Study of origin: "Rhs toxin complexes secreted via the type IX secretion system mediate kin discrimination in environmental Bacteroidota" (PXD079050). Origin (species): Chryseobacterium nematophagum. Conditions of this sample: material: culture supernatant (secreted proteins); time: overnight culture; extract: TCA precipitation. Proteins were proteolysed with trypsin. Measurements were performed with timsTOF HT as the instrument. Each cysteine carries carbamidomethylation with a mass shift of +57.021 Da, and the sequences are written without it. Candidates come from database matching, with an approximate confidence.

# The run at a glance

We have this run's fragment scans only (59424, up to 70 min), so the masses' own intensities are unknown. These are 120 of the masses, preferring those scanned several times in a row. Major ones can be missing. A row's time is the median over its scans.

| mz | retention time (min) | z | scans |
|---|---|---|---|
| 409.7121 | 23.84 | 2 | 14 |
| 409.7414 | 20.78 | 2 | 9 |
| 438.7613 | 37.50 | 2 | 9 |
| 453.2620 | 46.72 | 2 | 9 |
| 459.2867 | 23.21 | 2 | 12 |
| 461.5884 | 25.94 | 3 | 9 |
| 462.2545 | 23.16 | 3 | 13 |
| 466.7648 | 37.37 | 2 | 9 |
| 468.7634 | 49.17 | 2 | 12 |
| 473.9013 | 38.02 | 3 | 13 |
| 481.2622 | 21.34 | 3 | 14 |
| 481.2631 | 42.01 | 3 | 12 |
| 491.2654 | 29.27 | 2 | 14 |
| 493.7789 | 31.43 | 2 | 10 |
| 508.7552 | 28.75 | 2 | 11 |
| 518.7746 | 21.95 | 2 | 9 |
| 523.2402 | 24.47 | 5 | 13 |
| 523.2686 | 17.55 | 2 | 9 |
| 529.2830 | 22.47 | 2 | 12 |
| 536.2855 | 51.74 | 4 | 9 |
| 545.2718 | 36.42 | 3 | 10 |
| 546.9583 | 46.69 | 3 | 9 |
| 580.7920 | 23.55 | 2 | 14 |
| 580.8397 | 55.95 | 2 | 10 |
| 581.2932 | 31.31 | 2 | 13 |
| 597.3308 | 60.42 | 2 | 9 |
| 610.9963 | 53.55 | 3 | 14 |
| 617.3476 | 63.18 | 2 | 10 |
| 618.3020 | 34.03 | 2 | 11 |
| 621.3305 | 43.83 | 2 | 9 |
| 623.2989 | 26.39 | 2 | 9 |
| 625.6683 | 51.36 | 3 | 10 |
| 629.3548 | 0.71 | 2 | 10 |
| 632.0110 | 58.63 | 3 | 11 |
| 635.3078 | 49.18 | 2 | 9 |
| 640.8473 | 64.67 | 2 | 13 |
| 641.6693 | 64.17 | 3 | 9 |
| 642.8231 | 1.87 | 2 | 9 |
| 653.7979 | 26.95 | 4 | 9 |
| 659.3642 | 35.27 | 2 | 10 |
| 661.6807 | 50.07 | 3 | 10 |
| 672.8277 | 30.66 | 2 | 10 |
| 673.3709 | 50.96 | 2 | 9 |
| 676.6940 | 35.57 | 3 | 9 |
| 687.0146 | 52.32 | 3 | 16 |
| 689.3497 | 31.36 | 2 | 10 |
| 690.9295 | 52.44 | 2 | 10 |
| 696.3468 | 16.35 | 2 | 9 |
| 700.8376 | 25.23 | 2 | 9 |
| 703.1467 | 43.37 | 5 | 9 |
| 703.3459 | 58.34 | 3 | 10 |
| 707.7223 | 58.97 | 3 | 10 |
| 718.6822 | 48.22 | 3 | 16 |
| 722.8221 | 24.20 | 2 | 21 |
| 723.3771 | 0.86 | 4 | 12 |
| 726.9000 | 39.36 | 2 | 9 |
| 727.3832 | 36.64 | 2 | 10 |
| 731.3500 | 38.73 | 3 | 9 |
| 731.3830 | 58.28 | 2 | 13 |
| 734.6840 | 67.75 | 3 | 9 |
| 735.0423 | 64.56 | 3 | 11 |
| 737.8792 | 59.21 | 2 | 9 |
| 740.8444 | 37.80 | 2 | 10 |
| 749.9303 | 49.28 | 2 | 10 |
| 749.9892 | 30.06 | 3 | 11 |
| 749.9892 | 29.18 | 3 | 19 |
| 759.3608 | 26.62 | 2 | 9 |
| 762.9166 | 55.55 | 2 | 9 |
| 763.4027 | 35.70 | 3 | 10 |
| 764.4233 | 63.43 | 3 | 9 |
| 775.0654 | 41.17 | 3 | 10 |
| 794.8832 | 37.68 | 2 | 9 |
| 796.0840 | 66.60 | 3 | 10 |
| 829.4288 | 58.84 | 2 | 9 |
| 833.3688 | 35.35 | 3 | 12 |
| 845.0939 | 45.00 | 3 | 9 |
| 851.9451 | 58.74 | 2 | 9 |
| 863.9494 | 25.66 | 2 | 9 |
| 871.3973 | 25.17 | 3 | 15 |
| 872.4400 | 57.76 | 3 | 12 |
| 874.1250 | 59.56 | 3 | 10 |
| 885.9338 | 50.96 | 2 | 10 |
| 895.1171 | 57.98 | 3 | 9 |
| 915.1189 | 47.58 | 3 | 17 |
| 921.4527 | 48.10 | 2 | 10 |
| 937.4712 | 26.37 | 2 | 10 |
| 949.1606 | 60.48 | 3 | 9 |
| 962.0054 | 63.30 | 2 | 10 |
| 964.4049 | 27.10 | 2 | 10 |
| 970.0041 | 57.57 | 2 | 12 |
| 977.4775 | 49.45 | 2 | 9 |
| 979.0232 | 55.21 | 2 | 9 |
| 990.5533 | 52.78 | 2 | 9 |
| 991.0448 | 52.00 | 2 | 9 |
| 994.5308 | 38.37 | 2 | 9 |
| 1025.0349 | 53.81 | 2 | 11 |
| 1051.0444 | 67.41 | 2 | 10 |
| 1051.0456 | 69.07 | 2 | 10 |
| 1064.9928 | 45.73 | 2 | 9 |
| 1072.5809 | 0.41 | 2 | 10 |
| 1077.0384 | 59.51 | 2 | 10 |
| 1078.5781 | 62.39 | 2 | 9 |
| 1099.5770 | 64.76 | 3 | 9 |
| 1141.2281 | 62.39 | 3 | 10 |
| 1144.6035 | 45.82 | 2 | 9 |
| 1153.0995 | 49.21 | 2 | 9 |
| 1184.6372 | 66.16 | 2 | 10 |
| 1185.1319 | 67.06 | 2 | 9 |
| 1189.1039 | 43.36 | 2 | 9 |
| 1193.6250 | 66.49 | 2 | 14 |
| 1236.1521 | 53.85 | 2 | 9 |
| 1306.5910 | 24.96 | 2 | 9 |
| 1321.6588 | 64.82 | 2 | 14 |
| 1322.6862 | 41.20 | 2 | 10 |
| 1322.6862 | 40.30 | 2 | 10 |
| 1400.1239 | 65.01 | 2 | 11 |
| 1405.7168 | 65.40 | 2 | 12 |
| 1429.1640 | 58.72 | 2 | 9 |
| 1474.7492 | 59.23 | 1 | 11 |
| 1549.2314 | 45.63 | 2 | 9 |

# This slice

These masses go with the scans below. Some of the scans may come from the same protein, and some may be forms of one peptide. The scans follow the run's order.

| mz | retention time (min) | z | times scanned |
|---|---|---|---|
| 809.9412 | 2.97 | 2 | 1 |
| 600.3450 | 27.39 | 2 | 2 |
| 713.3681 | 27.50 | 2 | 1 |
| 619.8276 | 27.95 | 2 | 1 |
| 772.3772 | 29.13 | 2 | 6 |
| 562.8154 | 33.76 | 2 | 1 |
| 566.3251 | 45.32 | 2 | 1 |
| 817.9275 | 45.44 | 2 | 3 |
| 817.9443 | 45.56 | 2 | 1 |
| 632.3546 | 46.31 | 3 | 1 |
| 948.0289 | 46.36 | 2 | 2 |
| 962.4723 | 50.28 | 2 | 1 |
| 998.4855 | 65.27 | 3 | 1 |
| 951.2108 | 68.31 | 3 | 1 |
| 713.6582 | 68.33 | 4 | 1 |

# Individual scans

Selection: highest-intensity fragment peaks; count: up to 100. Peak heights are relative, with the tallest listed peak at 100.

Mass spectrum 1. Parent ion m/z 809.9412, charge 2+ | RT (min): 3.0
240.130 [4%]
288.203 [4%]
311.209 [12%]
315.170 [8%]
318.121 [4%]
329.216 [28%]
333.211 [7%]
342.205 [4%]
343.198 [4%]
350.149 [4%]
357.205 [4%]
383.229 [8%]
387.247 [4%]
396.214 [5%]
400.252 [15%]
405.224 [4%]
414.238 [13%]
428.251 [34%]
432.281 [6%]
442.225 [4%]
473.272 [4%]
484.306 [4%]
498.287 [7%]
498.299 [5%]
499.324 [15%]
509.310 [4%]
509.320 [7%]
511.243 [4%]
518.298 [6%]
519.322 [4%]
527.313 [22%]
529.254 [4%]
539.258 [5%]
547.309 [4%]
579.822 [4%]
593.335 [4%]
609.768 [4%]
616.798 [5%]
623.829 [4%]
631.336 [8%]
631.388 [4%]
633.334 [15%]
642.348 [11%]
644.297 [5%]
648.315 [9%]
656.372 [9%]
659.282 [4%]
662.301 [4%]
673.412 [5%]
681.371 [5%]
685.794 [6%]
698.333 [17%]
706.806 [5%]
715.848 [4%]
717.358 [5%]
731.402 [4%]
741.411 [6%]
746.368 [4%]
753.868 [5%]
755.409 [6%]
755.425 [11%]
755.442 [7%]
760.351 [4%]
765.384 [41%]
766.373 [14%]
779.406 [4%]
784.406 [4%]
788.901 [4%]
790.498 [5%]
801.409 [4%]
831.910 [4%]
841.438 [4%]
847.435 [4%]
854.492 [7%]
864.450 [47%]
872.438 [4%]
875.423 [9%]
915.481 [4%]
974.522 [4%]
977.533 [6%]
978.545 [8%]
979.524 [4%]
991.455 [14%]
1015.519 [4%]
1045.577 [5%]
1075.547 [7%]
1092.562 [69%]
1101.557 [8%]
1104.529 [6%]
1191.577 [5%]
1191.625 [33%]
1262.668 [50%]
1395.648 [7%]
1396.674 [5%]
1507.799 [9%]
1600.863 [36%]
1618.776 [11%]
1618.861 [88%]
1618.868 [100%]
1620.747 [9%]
Shortlist:
1. LSGVAVDIVMDSVSVK: 99%
Assignments: 333.211 y3; 432.281 y4; 519.322 y5; 765.384 y7; 864.450 y8; 977.533 y9; 1092.562 y10; 1191.625 y11; 1262.668 y12; 681.371 y13^2; 428.251 b5; 527.313 b6; 642.348 b7; 755.425 b8; 854.492 b9; 847.435 y8-NH3; 1075.547 y10-NH3; 240.130 b3-H2O; 509.310 b6-H2O; 499.324 a6; 1618.868 parent; 978.545 y9 iso1

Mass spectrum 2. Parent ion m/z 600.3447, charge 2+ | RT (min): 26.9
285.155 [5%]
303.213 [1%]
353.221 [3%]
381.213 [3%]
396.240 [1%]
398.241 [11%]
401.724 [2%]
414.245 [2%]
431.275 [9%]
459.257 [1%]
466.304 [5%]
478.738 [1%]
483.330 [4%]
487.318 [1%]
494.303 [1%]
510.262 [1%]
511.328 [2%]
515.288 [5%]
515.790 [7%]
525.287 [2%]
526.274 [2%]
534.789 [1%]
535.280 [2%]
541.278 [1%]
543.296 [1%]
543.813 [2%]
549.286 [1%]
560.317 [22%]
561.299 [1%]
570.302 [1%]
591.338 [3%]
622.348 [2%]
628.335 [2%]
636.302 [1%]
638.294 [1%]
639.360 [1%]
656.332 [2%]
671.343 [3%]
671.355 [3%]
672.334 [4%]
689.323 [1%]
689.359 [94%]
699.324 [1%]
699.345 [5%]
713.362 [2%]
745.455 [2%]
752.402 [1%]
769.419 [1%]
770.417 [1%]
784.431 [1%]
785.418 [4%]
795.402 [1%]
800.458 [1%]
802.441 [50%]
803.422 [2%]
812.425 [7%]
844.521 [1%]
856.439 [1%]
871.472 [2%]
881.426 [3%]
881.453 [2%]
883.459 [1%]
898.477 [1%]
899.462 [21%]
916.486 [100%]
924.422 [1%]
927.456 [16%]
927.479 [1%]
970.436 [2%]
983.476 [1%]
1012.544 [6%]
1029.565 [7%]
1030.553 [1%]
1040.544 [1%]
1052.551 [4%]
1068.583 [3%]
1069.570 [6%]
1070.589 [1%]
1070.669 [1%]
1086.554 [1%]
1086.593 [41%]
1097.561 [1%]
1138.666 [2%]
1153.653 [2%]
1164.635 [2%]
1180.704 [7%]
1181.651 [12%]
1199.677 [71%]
Shortlist:
1. LGINIEEQKR: 99%
Assignments: 303.213 y2; 431.275 y3; 560.317 y4; 689.359 y5; 802.441 y6; 401.724 y6^2; 916.486 y7; 1029.565 y8; 515.288 y8^2; 1086.593 y9; 398.241 b4; 511.328 b5; 769.419 b7; 414.245 y3-NH3; 543.296 y4-NH3; 671.343 y5-H2O; 672.334 y5-NH3; 784.431 y6-H2O; 785.418 y6-NH3; 898.477 y7-H2O; 899.462 y7-NH3; 1012.544 y8-NH3; 1068.583 y9-H2O; 1069.570 y9-NH3; 534.789 y9-H2O^2; 535.280 y9-NH3^2; 381.213 b4-NH3; 494.303 b5-NH3; 622.348 b6-H2O; 483.330 a5; 591.338 parent-H2O^2; 1199.677 parent; 285.155 int(GIN)

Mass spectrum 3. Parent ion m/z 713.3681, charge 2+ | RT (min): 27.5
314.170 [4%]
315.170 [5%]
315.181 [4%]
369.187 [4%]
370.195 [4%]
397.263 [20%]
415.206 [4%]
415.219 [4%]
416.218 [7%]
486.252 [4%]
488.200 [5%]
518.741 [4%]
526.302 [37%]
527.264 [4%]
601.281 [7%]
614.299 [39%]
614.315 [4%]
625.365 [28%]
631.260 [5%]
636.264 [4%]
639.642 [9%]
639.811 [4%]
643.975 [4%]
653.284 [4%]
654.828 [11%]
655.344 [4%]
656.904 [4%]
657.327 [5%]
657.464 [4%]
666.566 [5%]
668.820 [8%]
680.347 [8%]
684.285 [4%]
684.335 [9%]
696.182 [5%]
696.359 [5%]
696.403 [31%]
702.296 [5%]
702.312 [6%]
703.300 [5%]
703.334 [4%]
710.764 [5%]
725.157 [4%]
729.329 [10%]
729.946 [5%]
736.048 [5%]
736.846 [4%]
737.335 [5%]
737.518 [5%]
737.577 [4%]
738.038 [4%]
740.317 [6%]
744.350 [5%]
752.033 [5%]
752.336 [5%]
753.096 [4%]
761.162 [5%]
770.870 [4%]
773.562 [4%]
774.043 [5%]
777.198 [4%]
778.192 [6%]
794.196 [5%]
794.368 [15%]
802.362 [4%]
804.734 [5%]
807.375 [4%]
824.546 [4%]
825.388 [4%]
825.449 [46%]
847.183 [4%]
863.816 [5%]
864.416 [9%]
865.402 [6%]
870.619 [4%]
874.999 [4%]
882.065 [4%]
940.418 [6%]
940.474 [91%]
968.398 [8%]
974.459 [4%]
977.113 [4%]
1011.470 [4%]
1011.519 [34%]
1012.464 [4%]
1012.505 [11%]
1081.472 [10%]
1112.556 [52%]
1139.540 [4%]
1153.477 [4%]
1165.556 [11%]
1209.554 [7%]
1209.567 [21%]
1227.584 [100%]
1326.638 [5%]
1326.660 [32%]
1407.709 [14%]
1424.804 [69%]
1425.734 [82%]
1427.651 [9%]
Shortlist:
1. VVDTADEAVEHIK: 99%
Assignments: 397.263 y3; 526.302 y4; 625.365 y5; 696.403 y6; 825.449 y7; 940.474 y8; 1011.519 y9; 1112.556 y10; 1227.584 y11; 614.299 y11^2; 1326.660 y12; 314.170 b3; 415.219 b4; 486.252 b5; 601.281 b6; 1209.567 y11-H2O; 654.828 y12-H2O^2; 1011.470 b10-H2O

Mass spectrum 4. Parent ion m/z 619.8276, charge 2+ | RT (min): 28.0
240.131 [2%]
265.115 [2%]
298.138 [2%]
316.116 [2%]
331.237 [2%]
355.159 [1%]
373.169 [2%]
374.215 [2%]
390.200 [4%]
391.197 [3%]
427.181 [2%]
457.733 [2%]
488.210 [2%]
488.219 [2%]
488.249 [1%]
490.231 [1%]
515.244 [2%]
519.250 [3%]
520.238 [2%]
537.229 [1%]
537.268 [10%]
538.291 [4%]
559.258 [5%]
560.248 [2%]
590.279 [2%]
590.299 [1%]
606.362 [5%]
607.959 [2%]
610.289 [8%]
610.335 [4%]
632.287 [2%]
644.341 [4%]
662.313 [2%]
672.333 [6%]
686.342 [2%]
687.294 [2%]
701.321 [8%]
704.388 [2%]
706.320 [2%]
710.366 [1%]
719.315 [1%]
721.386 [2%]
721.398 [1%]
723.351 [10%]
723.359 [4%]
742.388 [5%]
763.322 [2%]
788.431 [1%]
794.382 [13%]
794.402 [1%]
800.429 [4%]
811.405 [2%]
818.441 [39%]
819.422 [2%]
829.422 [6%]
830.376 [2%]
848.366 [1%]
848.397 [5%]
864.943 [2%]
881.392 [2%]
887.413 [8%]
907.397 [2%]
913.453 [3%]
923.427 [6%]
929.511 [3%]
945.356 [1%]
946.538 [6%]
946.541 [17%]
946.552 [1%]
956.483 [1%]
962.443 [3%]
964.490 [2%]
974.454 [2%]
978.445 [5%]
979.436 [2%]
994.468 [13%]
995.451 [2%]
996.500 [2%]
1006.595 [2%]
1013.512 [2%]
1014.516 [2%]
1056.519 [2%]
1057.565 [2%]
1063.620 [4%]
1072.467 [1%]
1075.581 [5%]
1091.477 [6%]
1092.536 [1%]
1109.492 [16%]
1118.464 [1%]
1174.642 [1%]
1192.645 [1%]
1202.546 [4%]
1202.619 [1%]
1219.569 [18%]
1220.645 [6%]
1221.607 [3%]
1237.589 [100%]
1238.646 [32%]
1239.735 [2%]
Shortlist:
1. YEKPDFQAIK: 99%
Assignments: 331.237 y3; 606.362 y5; 721.386 y6; 818.441 y7; 946.538 y8; 1075.581 y9; 538.291 y9^2; 490.231 b8^2; 1092.536 b9; 800.429 y7-H2O; 929.511 y8-NH3; 1057.565 y9-H2O; 1238.646 parent
Probable second peptide in the scan: KDAEAWFNEK (2+), giving 390.200 y3; 515.244 b5; 537.268 y4; 723.351 y5; 794.382 y6; 848.397 b7; 923.427 y7; 962.443 b8; 994.468 y8; 1091.477 b9; 1109.492 y9

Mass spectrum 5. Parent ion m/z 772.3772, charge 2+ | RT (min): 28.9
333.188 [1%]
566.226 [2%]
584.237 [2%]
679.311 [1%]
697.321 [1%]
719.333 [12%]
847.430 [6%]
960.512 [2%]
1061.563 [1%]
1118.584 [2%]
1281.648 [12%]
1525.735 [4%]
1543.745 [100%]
Shortlist: none found

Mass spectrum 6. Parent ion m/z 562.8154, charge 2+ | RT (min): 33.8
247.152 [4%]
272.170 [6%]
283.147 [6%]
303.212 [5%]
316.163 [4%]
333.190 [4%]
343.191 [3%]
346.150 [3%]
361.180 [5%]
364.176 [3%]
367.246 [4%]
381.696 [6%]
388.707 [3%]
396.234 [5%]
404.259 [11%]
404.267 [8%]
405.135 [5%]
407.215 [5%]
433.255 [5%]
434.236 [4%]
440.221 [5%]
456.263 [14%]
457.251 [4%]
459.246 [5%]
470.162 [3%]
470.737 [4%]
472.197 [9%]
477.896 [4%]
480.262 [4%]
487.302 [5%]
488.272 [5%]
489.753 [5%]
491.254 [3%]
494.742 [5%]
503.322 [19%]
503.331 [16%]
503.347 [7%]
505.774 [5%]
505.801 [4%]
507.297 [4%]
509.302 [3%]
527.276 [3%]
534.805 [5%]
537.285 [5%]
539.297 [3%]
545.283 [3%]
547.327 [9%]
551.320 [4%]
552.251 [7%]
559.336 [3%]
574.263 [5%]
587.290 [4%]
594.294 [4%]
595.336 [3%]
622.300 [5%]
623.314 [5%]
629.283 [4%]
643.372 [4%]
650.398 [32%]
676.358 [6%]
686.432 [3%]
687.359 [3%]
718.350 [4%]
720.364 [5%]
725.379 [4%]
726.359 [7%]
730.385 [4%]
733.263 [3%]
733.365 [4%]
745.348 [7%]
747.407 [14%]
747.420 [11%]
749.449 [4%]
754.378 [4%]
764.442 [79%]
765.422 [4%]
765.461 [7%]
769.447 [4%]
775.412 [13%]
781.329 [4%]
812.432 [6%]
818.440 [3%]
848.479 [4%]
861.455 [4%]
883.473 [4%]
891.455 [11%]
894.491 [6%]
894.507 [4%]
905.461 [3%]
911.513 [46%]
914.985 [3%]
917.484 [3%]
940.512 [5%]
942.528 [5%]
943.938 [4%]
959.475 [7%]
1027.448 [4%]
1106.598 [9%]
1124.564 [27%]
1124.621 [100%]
Shortlist:
1. GGVFNFVTKR: 99%
Assignments: 303.212 y2; 404.259 y3; 503.331 y4; 650.398 y5; 764.442 y6; 911.513 y7; 456.263 y7^2; 505.801 y8^2; 361.180 b4; 622.300 b6; 747.420 y6-NH3; 894.491 y7-NH3; 333.190 a4; 1124.621 parent

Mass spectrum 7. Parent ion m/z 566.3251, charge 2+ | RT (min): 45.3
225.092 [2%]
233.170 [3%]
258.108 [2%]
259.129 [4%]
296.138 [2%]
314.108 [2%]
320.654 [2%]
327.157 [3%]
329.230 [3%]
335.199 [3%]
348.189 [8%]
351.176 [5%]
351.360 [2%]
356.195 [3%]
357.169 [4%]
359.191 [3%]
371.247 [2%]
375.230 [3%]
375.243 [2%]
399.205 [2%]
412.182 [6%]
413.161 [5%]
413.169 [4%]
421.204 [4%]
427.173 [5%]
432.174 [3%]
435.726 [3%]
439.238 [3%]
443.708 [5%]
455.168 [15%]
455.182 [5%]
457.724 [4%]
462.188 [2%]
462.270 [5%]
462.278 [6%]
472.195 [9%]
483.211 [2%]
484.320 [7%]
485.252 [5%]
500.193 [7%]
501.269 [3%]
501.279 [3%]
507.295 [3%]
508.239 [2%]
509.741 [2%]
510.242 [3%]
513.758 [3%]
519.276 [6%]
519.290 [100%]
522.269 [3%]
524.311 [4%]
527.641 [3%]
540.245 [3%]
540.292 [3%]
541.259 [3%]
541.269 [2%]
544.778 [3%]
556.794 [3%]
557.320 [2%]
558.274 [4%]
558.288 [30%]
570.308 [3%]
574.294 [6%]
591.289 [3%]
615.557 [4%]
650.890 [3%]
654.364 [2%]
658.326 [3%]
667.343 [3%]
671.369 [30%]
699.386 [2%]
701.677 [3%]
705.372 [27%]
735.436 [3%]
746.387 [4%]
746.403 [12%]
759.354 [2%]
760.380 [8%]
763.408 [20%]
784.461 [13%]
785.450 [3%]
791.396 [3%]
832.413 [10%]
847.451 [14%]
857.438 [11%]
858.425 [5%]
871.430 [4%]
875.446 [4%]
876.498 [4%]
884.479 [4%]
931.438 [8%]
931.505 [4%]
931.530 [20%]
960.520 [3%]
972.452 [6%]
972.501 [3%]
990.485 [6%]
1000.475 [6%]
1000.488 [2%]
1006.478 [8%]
Shortlist:
1. SLFILPEANK: 65%
2. anything else: 35%
Assignments: 558.288 y5; 671.369 y6; 784.461 y7; 931.530 y8; 348.189 b3; 541.259 y5-NH3; 557.320 parent-H2O^2

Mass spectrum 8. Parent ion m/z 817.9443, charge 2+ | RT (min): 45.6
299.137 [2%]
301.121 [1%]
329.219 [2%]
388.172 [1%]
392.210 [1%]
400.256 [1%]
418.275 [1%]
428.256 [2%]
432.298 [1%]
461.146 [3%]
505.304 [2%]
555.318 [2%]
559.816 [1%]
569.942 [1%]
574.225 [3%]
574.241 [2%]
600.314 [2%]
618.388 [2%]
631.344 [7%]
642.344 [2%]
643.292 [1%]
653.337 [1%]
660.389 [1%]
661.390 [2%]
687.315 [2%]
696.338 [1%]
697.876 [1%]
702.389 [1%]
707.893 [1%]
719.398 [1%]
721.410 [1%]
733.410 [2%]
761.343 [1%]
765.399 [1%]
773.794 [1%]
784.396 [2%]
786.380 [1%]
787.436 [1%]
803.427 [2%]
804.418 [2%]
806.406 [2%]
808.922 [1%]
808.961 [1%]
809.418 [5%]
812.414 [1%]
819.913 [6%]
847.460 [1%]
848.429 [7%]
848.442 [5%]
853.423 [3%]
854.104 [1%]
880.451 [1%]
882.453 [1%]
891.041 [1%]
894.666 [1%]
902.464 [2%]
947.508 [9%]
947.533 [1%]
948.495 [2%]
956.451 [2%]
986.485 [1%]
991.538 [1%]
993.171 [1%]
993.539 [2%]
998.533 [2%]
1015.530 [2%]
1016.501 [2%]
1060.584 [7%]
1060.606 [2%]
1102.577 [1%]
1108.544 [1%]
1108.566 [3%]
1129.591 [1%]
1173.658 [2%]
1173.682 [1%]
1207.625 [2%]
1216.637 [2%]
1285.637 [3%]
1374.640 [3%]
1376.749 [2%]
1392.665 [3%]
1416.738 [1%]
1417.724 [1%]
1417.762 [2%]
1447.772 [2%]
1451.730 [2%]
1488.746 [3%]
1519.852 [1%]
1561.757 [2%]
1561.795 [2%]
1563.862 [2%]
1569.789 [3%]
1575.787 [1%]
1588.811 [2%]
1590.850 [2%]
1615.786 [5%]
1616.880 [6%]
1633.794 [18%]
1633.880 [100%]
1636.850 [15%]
Compared with scan 1, the neutral mass is about 16.01 Da heavier. Shared peaks include that scan's b5 and b7. Shifted by that mass: scan 1's y8 to 880.451, y9 to 993.539, y10 to 1108.566, y11 to 1207.625.
Shortlist:
1. LSGVAVDIVM[+15.9949]DSVSVK: 90%
Assignments: 880.451 y8; 993.539 y9; 1108.566 y10; 1207.625 y11; 428.256 b5; 642.344 b7; 1488.746 b15; 1416.738 y14-H2O; 1417.724 y14-NH3; 400.256 a5; 808.922 parent-H2O^2; 809.418 parent-NH3^2
Probable second peptide in the scan: GQNCLLVEDVITSGK (2+), giving 505.304 y5; 719.398 y7; 848.442 y8; 947.508 y9; 1173.682 y11

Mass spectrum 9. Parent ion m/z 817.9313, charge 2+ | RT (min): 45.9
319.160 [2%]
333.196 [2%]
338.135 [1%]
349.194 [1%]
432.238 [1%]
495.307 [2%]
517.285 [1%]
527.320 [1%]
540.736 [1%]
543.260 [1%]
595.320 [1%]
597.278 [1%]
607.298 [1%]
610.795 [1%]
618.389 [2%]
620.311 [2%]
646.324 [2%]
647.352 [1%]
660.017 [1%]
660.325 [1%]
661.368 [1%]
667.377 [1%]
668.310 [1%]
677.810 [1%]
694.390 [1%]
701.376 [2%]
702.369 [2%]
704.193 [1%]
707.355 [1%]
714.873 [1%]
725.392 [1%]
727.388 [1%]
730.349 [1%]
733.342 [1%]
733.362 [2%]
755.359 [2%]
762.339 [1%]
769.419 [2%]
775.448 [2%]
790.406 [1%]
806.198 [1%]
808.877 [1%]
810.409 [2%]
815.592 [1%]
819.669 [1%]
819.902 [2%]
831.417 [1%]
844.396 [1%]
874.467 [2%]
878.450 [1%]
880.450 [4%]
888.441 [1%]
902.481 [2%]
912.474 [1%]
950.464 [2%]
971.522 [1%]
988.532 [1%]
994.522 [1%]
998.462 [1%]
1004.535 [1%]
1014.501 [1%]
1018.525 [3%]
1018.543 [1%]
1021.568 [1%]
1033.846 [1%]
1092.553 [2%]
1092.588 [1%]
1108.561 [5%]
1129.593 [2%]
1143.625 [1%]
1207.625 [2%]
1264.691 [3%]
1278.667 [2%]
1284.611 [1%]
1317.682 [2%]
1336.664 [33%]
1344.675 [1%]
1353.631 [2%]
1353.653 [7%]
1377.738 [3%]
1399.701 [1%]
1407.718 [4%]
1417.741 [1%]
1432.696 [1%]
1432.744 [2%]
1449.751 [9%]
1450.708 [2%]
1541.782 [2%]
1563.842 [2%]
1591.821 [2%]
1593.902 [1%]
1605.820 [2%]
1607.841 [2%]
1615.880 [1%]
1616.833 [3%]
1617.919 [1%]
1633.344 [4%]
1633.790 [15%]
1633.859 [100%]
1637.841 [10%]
The same precursor as scan 8 and at about the same time. The peaks in common include scan 8's y8, y10 and y11.
Shortlist:
1. LSGVAVDIVM[+15.9949]DSVSVK: 90%
Assignments: 880.450 y8; 1108.561 y10; 1207.625 y11; 1278.667 y12; 1377.738 y13; 527.320 b6; 1143.625 y11-CH4SO; 1417.741 y14-NH3

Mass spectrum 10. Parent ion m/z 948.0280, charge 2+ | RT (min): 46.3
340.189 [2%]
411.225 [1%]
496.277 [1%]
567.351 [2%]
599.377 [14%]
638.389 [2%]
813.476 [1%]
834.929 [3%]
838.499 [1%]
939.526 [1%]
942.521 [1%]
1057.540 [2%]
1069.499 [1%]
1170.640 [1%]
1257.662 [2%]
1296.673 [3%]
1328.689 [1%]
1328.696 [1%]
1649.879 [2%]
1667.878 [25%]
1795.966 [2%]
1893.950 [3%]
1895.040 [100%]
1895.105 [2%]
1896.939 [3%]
Shortlist:
1. VKPELASLDEVDPELLK: 99%
Assignments: 599.377 y5; 813.476 y7; 942.521 y8; 1057.540 y9; 1170.640 y10; 1257.662 y11; 1328.696 y12; 1667.878 y15; 1795.966 y16; 567.351 b5; 638.389 b6; 838.499 b8; 1296.673 b12; 1649.879 y15-H2O; 1895.040 parent; 340.189 int(PEL); 411.225 int(PELA)

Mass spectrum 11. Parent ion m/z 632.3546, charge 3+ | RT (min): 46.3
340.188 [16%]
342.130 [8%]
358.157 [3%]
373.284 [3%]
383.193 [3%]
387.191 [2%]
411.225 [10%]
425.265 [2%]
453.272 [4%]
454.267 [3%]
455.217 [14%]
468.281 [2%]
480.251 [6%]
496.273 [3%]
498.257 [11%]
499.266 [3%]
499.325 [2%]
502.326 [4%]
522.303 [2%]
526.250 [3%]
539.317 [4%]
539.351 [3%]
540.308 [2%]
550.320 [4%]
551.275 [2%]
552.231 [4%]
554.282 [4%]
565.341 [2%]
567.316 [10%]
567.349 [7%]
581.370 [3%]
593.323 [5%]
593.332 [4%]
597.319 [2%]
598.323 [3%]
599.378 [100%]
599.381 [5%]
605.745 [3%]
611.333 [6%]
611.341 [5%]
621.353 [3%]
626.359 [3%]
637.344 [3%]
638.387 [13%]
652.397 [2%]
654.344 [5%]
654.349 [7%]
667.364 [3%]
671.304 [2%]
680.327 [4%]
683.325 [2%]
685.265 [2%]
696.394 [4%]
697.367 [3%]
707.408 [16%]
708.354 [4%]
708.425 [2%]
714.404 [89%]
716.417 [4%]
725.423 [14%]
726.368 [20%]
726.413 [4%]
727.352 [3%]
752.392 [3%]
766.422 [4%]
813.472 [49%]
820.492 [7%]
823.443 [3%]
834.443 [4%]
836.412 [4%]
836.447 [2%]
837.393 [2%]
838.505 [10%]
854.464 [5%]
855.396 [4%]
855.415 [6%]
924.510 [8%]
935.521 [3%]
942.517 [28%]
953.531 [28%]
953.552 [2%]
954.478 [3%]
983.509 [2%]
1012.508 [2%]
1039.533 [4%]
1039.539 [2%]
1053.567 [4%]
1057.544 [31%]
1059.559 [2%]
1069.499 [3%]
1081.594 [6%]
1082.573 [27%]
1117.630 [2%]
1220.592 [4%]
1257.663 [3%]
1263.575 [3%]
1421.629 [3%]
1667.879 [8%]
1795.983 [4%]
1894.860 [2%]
The same neutral mass as scan 10, in a different charge state and at about the same time. Shared peaks include scan 10's b8, y5, y7, y8, y9, y11, y15 and y16.
Shortlist:
1. VKPELASLDEVDPELLK: 99%
Assignments: 373.284 y3; 502.326 y4; 599.378 y5; 714.404 y6; 813.472 y7; 942.517 y8; 1057.544 y9; 1257.663 y11; 1667.879 y15; 834.443 y15^2; 1795.983 y16; 454.267 b4; 567.349 b5; 638.387 b6; 725.423 b7; 838.505 b8; 953.531 b9; 1082.573 b10; 697.367 b13^2; 581.370 y5-H2O; 696.394 y6-H2O; 924.510 y8-H2O; 1039.533 y9-H2O; 550.320 b5-NH3; 707.408 b7-H2O; 820.492 b8-H2O; 935.521 b9-H2O; 340.188 int(PEL); 342.130 int(DPE); 387.191 int(ASLD); 411.225 int(PELA); 453.272 int(PELL); 455.217 int(DPEL); 468.281 int(KPEL); 498.257 int(PELAS); 611.341 int(PELASL)

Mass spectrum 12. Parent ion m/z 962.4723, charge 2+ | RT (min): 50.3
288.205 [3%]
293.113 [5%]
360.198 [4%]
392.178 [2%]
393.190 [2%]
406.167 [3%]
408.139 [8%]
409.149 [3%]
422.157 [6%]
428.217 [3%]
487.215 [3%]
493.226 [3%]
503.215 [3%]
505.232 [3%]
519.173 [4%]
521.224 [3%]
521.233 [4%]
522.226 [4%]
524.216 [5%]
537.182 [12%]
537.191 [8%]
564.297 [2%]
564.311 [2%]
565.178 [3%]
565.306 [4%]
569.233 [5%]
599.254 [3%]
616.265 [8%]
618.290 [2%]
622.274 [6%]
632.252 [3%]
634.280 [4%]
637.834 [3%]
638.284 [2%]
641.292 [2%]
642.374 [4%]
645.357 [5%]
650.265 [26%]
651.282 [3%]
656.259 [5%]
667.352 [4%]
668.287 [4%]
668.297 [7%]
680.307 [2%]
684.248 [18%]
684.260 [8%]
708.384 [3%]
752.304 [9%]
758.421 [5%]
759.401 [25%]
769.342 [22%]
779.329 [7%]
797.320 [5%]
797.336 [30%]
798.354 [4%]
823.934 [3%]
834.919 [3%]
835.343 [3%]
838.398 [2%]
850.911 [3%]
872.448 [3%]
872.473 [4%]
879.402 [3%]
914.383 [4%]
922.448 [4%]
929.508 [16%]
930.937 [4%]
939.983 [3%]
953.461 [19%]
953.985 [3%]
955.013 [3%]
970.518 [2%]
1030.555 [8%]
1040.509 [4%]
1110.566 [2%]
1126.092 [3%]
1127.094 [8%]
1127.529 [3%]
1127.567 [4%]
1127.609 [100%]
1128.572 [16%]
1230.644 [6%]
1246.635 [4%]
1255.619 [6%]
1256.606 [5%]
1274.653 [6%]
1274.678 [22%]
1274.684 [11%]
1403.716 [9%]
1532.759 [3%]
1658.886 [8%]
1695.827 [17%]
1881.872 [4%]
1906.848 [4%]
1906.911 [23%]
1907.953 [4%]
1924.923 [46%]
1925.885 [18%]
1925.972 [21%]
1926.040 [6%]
Shortlist:
1. IDYEEFPTGLNEDIIR: 99%
Assignments: 288.205 y2; 645.357 y5; 759.401 y6; 872.473 y7; 929.508 y8; 1030.555 y9; 1127.609 y10; 564.311 y10^2; 1274.678 y11; 637.834 y11^2; 1403.716 y12; 1532.759 y13; 1695.827 y14; 392.178 b3; 521.224 b4; 650.265 b5; 797.336 b6; 1110.566 y10-NH3; 503.215 b4-H2O; 632.252 b5-H2O; 779.329 b6-H2O; 622.274 a5; 769.342 a6; 953.461 parent-H2O^2; 408.139 int(DYE); 422.157 int(YEE); 537.182 int(DYEE)

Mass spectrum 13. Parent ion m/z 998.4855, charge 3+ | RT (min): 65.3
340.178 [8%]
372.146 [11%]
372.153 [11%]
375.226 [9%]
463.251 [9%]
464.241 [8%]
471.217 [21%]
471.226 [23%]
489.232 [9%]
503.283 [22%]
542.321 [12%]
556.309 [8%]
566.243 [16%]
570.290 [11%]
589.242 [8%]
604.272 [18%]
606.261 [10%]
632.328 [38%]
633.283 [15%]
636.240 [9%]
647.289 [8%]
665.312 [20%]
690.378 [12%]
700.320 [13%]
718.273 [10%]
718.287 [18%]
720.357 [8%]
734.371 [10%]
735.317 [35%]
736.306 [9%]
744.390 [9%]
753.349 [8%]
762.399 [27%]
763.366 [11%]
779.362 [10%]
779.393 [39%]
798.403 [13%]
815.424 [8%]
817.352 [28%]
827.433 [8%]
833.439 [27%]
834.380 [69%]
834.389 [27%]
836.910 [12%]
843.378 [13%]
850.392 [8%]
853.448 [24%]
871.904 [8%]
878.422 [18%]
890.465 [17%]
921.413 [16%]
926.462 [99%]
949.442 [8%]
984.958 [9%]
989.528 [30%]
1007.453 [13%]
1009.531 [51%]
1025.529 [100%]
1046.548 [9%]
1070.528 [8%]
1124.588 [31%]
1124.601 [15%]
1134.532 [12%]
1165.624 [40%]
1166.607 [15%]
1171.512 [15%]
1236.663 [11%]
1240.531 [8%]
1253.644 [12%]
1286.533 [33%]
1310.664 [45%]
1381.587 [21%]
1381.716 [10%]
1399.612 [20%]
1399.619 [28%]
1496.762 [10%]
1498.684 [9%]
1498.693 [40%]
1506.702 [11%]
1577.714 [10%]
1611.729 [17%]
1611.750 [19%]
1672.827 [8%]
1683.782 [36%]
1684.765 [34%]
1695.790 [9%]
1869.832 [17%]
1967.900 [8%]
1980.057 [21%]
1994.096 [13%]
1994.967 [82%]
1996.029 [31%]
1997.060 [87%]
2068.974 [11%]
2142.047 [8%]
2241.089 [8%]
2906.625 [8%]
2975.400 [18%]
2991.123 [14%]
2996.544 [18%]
Shortlist:
1. VMNFNEVSSYDLVNAGEVVFFEGAVEK: 99%
Assignments: 375.226 y3; 503.283 y5; 632.328 y6; 779.393 y7; 926.462 y8; 1025.529 y9; 1124.601 y10; 1253.644 y11; 1310.664 y12; 1381.716 y13; 735.317 b6; 834.380 b7; 921.413 b8; 1171.512 b10; 1286.533 b11; 1399.619 b12; 1498.684 b13; 1683.782 b15; 1869.832 b17; 2142.047 y20-H2O; 2241.089 y21-H2O; 589.242 b5-NH3; 718.287 b6-NH3; 817.352 b7-NH3; 372.153 int(NAGE)

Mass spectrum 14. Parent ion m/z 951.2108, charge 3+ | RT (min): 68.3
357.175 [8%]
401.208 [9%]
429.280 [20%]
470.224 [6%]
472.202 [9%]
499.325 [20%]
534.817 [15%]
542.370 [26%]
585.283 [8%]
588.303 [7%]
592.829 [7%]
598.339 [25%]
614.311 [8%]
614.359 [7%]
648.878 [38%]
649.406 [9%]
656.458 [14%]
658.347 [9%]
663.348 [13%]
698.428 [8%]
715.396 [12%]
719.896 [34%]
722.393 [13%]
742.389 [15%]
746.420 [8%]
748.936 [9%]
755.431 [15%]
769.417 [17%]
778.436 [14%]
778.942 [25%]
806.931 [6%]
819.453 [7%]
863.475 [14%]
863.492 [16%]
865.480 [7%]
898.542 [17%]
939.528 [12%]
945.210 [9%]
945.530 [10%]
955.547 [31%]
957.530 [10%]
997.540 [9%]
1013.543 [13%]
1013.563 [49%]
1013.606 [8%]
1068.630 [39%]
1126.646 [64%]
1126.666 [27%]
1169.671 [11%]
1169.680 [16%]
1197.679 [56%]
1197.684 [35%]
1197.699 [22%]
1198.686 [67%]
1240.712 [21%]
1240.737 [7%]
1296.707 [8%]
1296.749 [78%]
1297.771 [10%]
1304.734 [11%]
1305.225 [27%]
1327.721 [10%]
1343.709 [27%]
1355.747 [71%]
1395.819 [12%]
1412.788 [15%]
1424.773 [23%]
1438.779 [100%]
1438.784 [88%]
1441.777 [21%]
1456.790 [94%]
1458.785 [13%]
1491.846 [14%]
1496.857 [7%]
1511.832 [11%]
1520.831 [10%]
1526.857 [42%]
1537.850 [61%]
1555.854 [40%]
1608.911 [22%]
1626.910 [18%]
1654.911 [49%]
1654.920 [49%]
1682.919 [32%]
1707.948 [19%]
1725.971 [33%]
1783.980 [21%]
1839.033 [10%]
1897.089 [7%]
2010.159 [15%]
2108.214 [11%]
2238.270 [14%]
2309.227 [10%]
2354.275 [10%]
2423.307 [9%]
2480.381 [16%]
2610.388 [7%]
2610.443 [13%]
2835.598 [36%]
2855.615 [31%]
Shortlist:
1. KLEKDEVLITADTVVAIDNEILGKPK: 99%
Assignments: 429.280 y4; 542.370 y5; 898.542 y8; 1013.563 y9; 1126.646 y10; 1197.684 y11; 1296.749 y12; 648.878 y12^2; 1395.819 y13; 698.428 y13^2; 1496.857 y14; 748.936 y14^2; 1682.919 y16; 1783.980 y17; 1897.089 y18; 2010.159 y19; 2238.270 y21; 2610.443 y24; 499.325 b4; 614.359 b5; 955.547 b8; 1068.630 b9; 534.817 b9^2; 1169.680 b10; 1240.712 b11; 1355.747 b12; 1456.790 b13; 1555.854 b14; 778.436 b14^2; 1654.920 b15; 1725.971 b16; 863.492 b16^2; 1839.033 b17; 2423.307 b22; 2480.381 b23; 1304.734 b24^2; 1296.707 y24-H2O^2; 1438.779 b13-H2O; 719.896 b13-H2O^2; 1537.850 b14-H2O; 769.417 b14-H2O^2; 819.453 b15-NH3^2; 1707.948 b16-H2O; 945.210 parent-H2O^3; 945.530 parent-NH3^3; 357.175 int(NEI); 472.202 int(IDNE); 778.942 b14^2 iso1; 1305.225 b24^2 iso1

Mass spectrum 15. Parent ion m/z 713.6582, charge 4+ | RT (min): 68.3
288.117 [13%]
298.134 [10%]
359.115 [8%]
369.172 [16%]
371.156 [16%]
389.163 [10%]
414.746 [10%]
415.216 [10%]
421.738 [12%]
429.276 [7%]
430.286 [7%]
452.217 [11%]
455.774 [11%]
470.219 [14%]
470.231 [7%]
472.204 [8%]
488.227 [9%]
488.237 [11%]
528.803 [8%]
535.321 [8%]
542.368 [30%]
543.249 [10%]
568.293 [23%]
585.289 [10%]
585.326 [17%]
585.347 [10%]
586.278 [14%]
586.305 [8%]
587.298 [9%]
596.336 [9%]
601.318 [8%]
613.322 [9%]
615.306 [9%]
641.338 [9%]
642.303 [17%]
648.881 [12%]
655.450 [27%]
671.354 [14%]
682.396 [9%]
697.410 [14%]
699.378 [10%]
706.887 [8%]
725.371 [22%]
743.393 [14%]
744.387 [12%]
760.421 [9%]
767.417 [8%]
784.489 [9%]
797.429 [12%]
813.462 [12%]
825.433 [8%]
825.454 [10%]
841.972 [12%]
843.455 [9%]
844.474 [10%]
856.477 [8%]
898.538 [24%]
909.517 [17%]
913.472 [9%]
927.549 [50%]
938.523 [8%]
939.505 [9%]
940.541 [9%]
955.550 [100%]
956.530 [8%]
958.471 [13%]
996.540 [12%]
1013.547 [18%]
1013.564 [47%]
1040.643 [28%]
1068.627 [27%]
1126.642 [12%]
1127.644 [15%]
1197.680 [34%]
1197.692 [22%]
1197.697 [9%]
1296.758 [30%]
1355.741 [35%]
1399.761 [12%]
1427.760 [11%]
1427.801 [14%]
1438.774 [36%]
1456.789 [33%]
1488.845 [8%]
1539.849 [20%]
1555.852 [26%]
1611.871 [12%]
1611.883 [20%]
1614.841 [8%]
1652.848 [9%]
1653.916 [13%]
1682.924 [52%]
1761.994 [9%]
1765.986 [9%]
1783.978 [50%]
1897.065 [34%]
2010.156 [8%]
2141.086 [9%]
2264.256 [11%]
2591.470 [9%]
The same neutral mass as scan 14, in a different charge state and at about the same time. Recurring here: scan 14's y10, y11, y12, y12^2, y16, y17, y18 and y19.
Shortlist:
1. KLEKDEVLITADTVVAIDNEILGKPK: 99%
Assignments: 429.276 y4; 542.368 y5; 655.450 y6; 784.489 y7; 898.538 y8; 1013.564 y9; 1126.642 y10; 1197.680 y11; 1296.758 y12; 648.881 y12^2; 1611.883 y15; 1682.924 y16; 841.972 y16^2; 1783.978 y17; 1897.065 y18; 2010.156 y19; 743.393 b6; 421.738 b7^2; 955.550 b8; 1068.627 b9; 585.347 b10^2; 1355.741 b12; 1456.789 b13; 1555.852 b14; 996.540 y9-NH3; 1765.986 y17-H2O; 940.541 y18-NH3^2; 596.336 b5-H2O; 725.371 b6-H2O; 825.433 b7-NH3; 938.523 b8-NH3; 1438.774 b13-H2O; 927.549 a8; 288.117 int(TAD); 415.216 int(DTVV); 472.204 int(IDNE); 1127.644 y10 iso1

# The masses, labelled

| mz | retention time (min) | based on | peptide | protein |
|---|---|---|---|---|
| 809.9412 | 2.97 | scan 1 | LSGVAVDIVMDSVSVK | sufB |
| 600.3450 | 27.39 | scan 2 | LGINIEEQKR | sufB |
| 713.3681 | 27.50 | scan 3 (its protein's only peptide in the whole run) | VVDTADEAVEHIK | Cytokinin riboside 5'-monophosphate phosphoribohydrolase (A0A3M7TKN0) (rests on one peptide) |
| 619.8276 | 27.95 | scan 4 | YEKPDFQAIK | sufB |
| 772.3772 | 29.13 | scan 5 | unlabelled | - |
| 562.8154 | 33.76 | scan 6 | GGVFNFVTKR | sufB |
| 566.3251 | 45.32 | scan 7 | SLFILPEANK (uncertain) | rplD, if the peptide is right |
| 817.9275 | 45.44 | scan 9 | LSGVAVDIVM[+15.9949]DSVSVK | sufB |
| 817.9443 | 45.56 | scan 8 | LSGVAVDIVM[+15.9949]DSVSVK | sufB |
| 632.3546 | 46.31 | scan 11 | VKPELASLDEVDPELLK | sufB |
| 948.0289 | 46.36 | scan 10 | VKPELASLDEVDPELLK | sufB |
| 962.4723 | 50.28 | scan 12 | IDYEEFPTGLNEDIIR | sufB |
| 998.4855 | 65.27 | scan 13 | VMNFNEVSSYDLVNAGEVVFFEGAVEK | rplD |
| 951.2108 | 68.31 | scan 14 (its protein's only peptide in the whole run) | KLEKDEVLITADTVVAIDNEILGKPK | maf (rests on one peptide) |
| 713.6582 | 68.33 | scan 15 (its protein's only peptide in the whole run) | KLEKDEVLITADTVVAIDNEILGKPK | maf (rests on one peptide) |

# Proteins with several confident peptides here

- Scans 1, 2, 4, 6, 8, 9, 10, 11 and 12: 6 peptides of Fe-S cluster assembly protein SufB (sufB, A0A3M7LDS8). These scans cover residues 26-41, 77-86, 93-109, 114-139 and 283-292 of its 482 residues.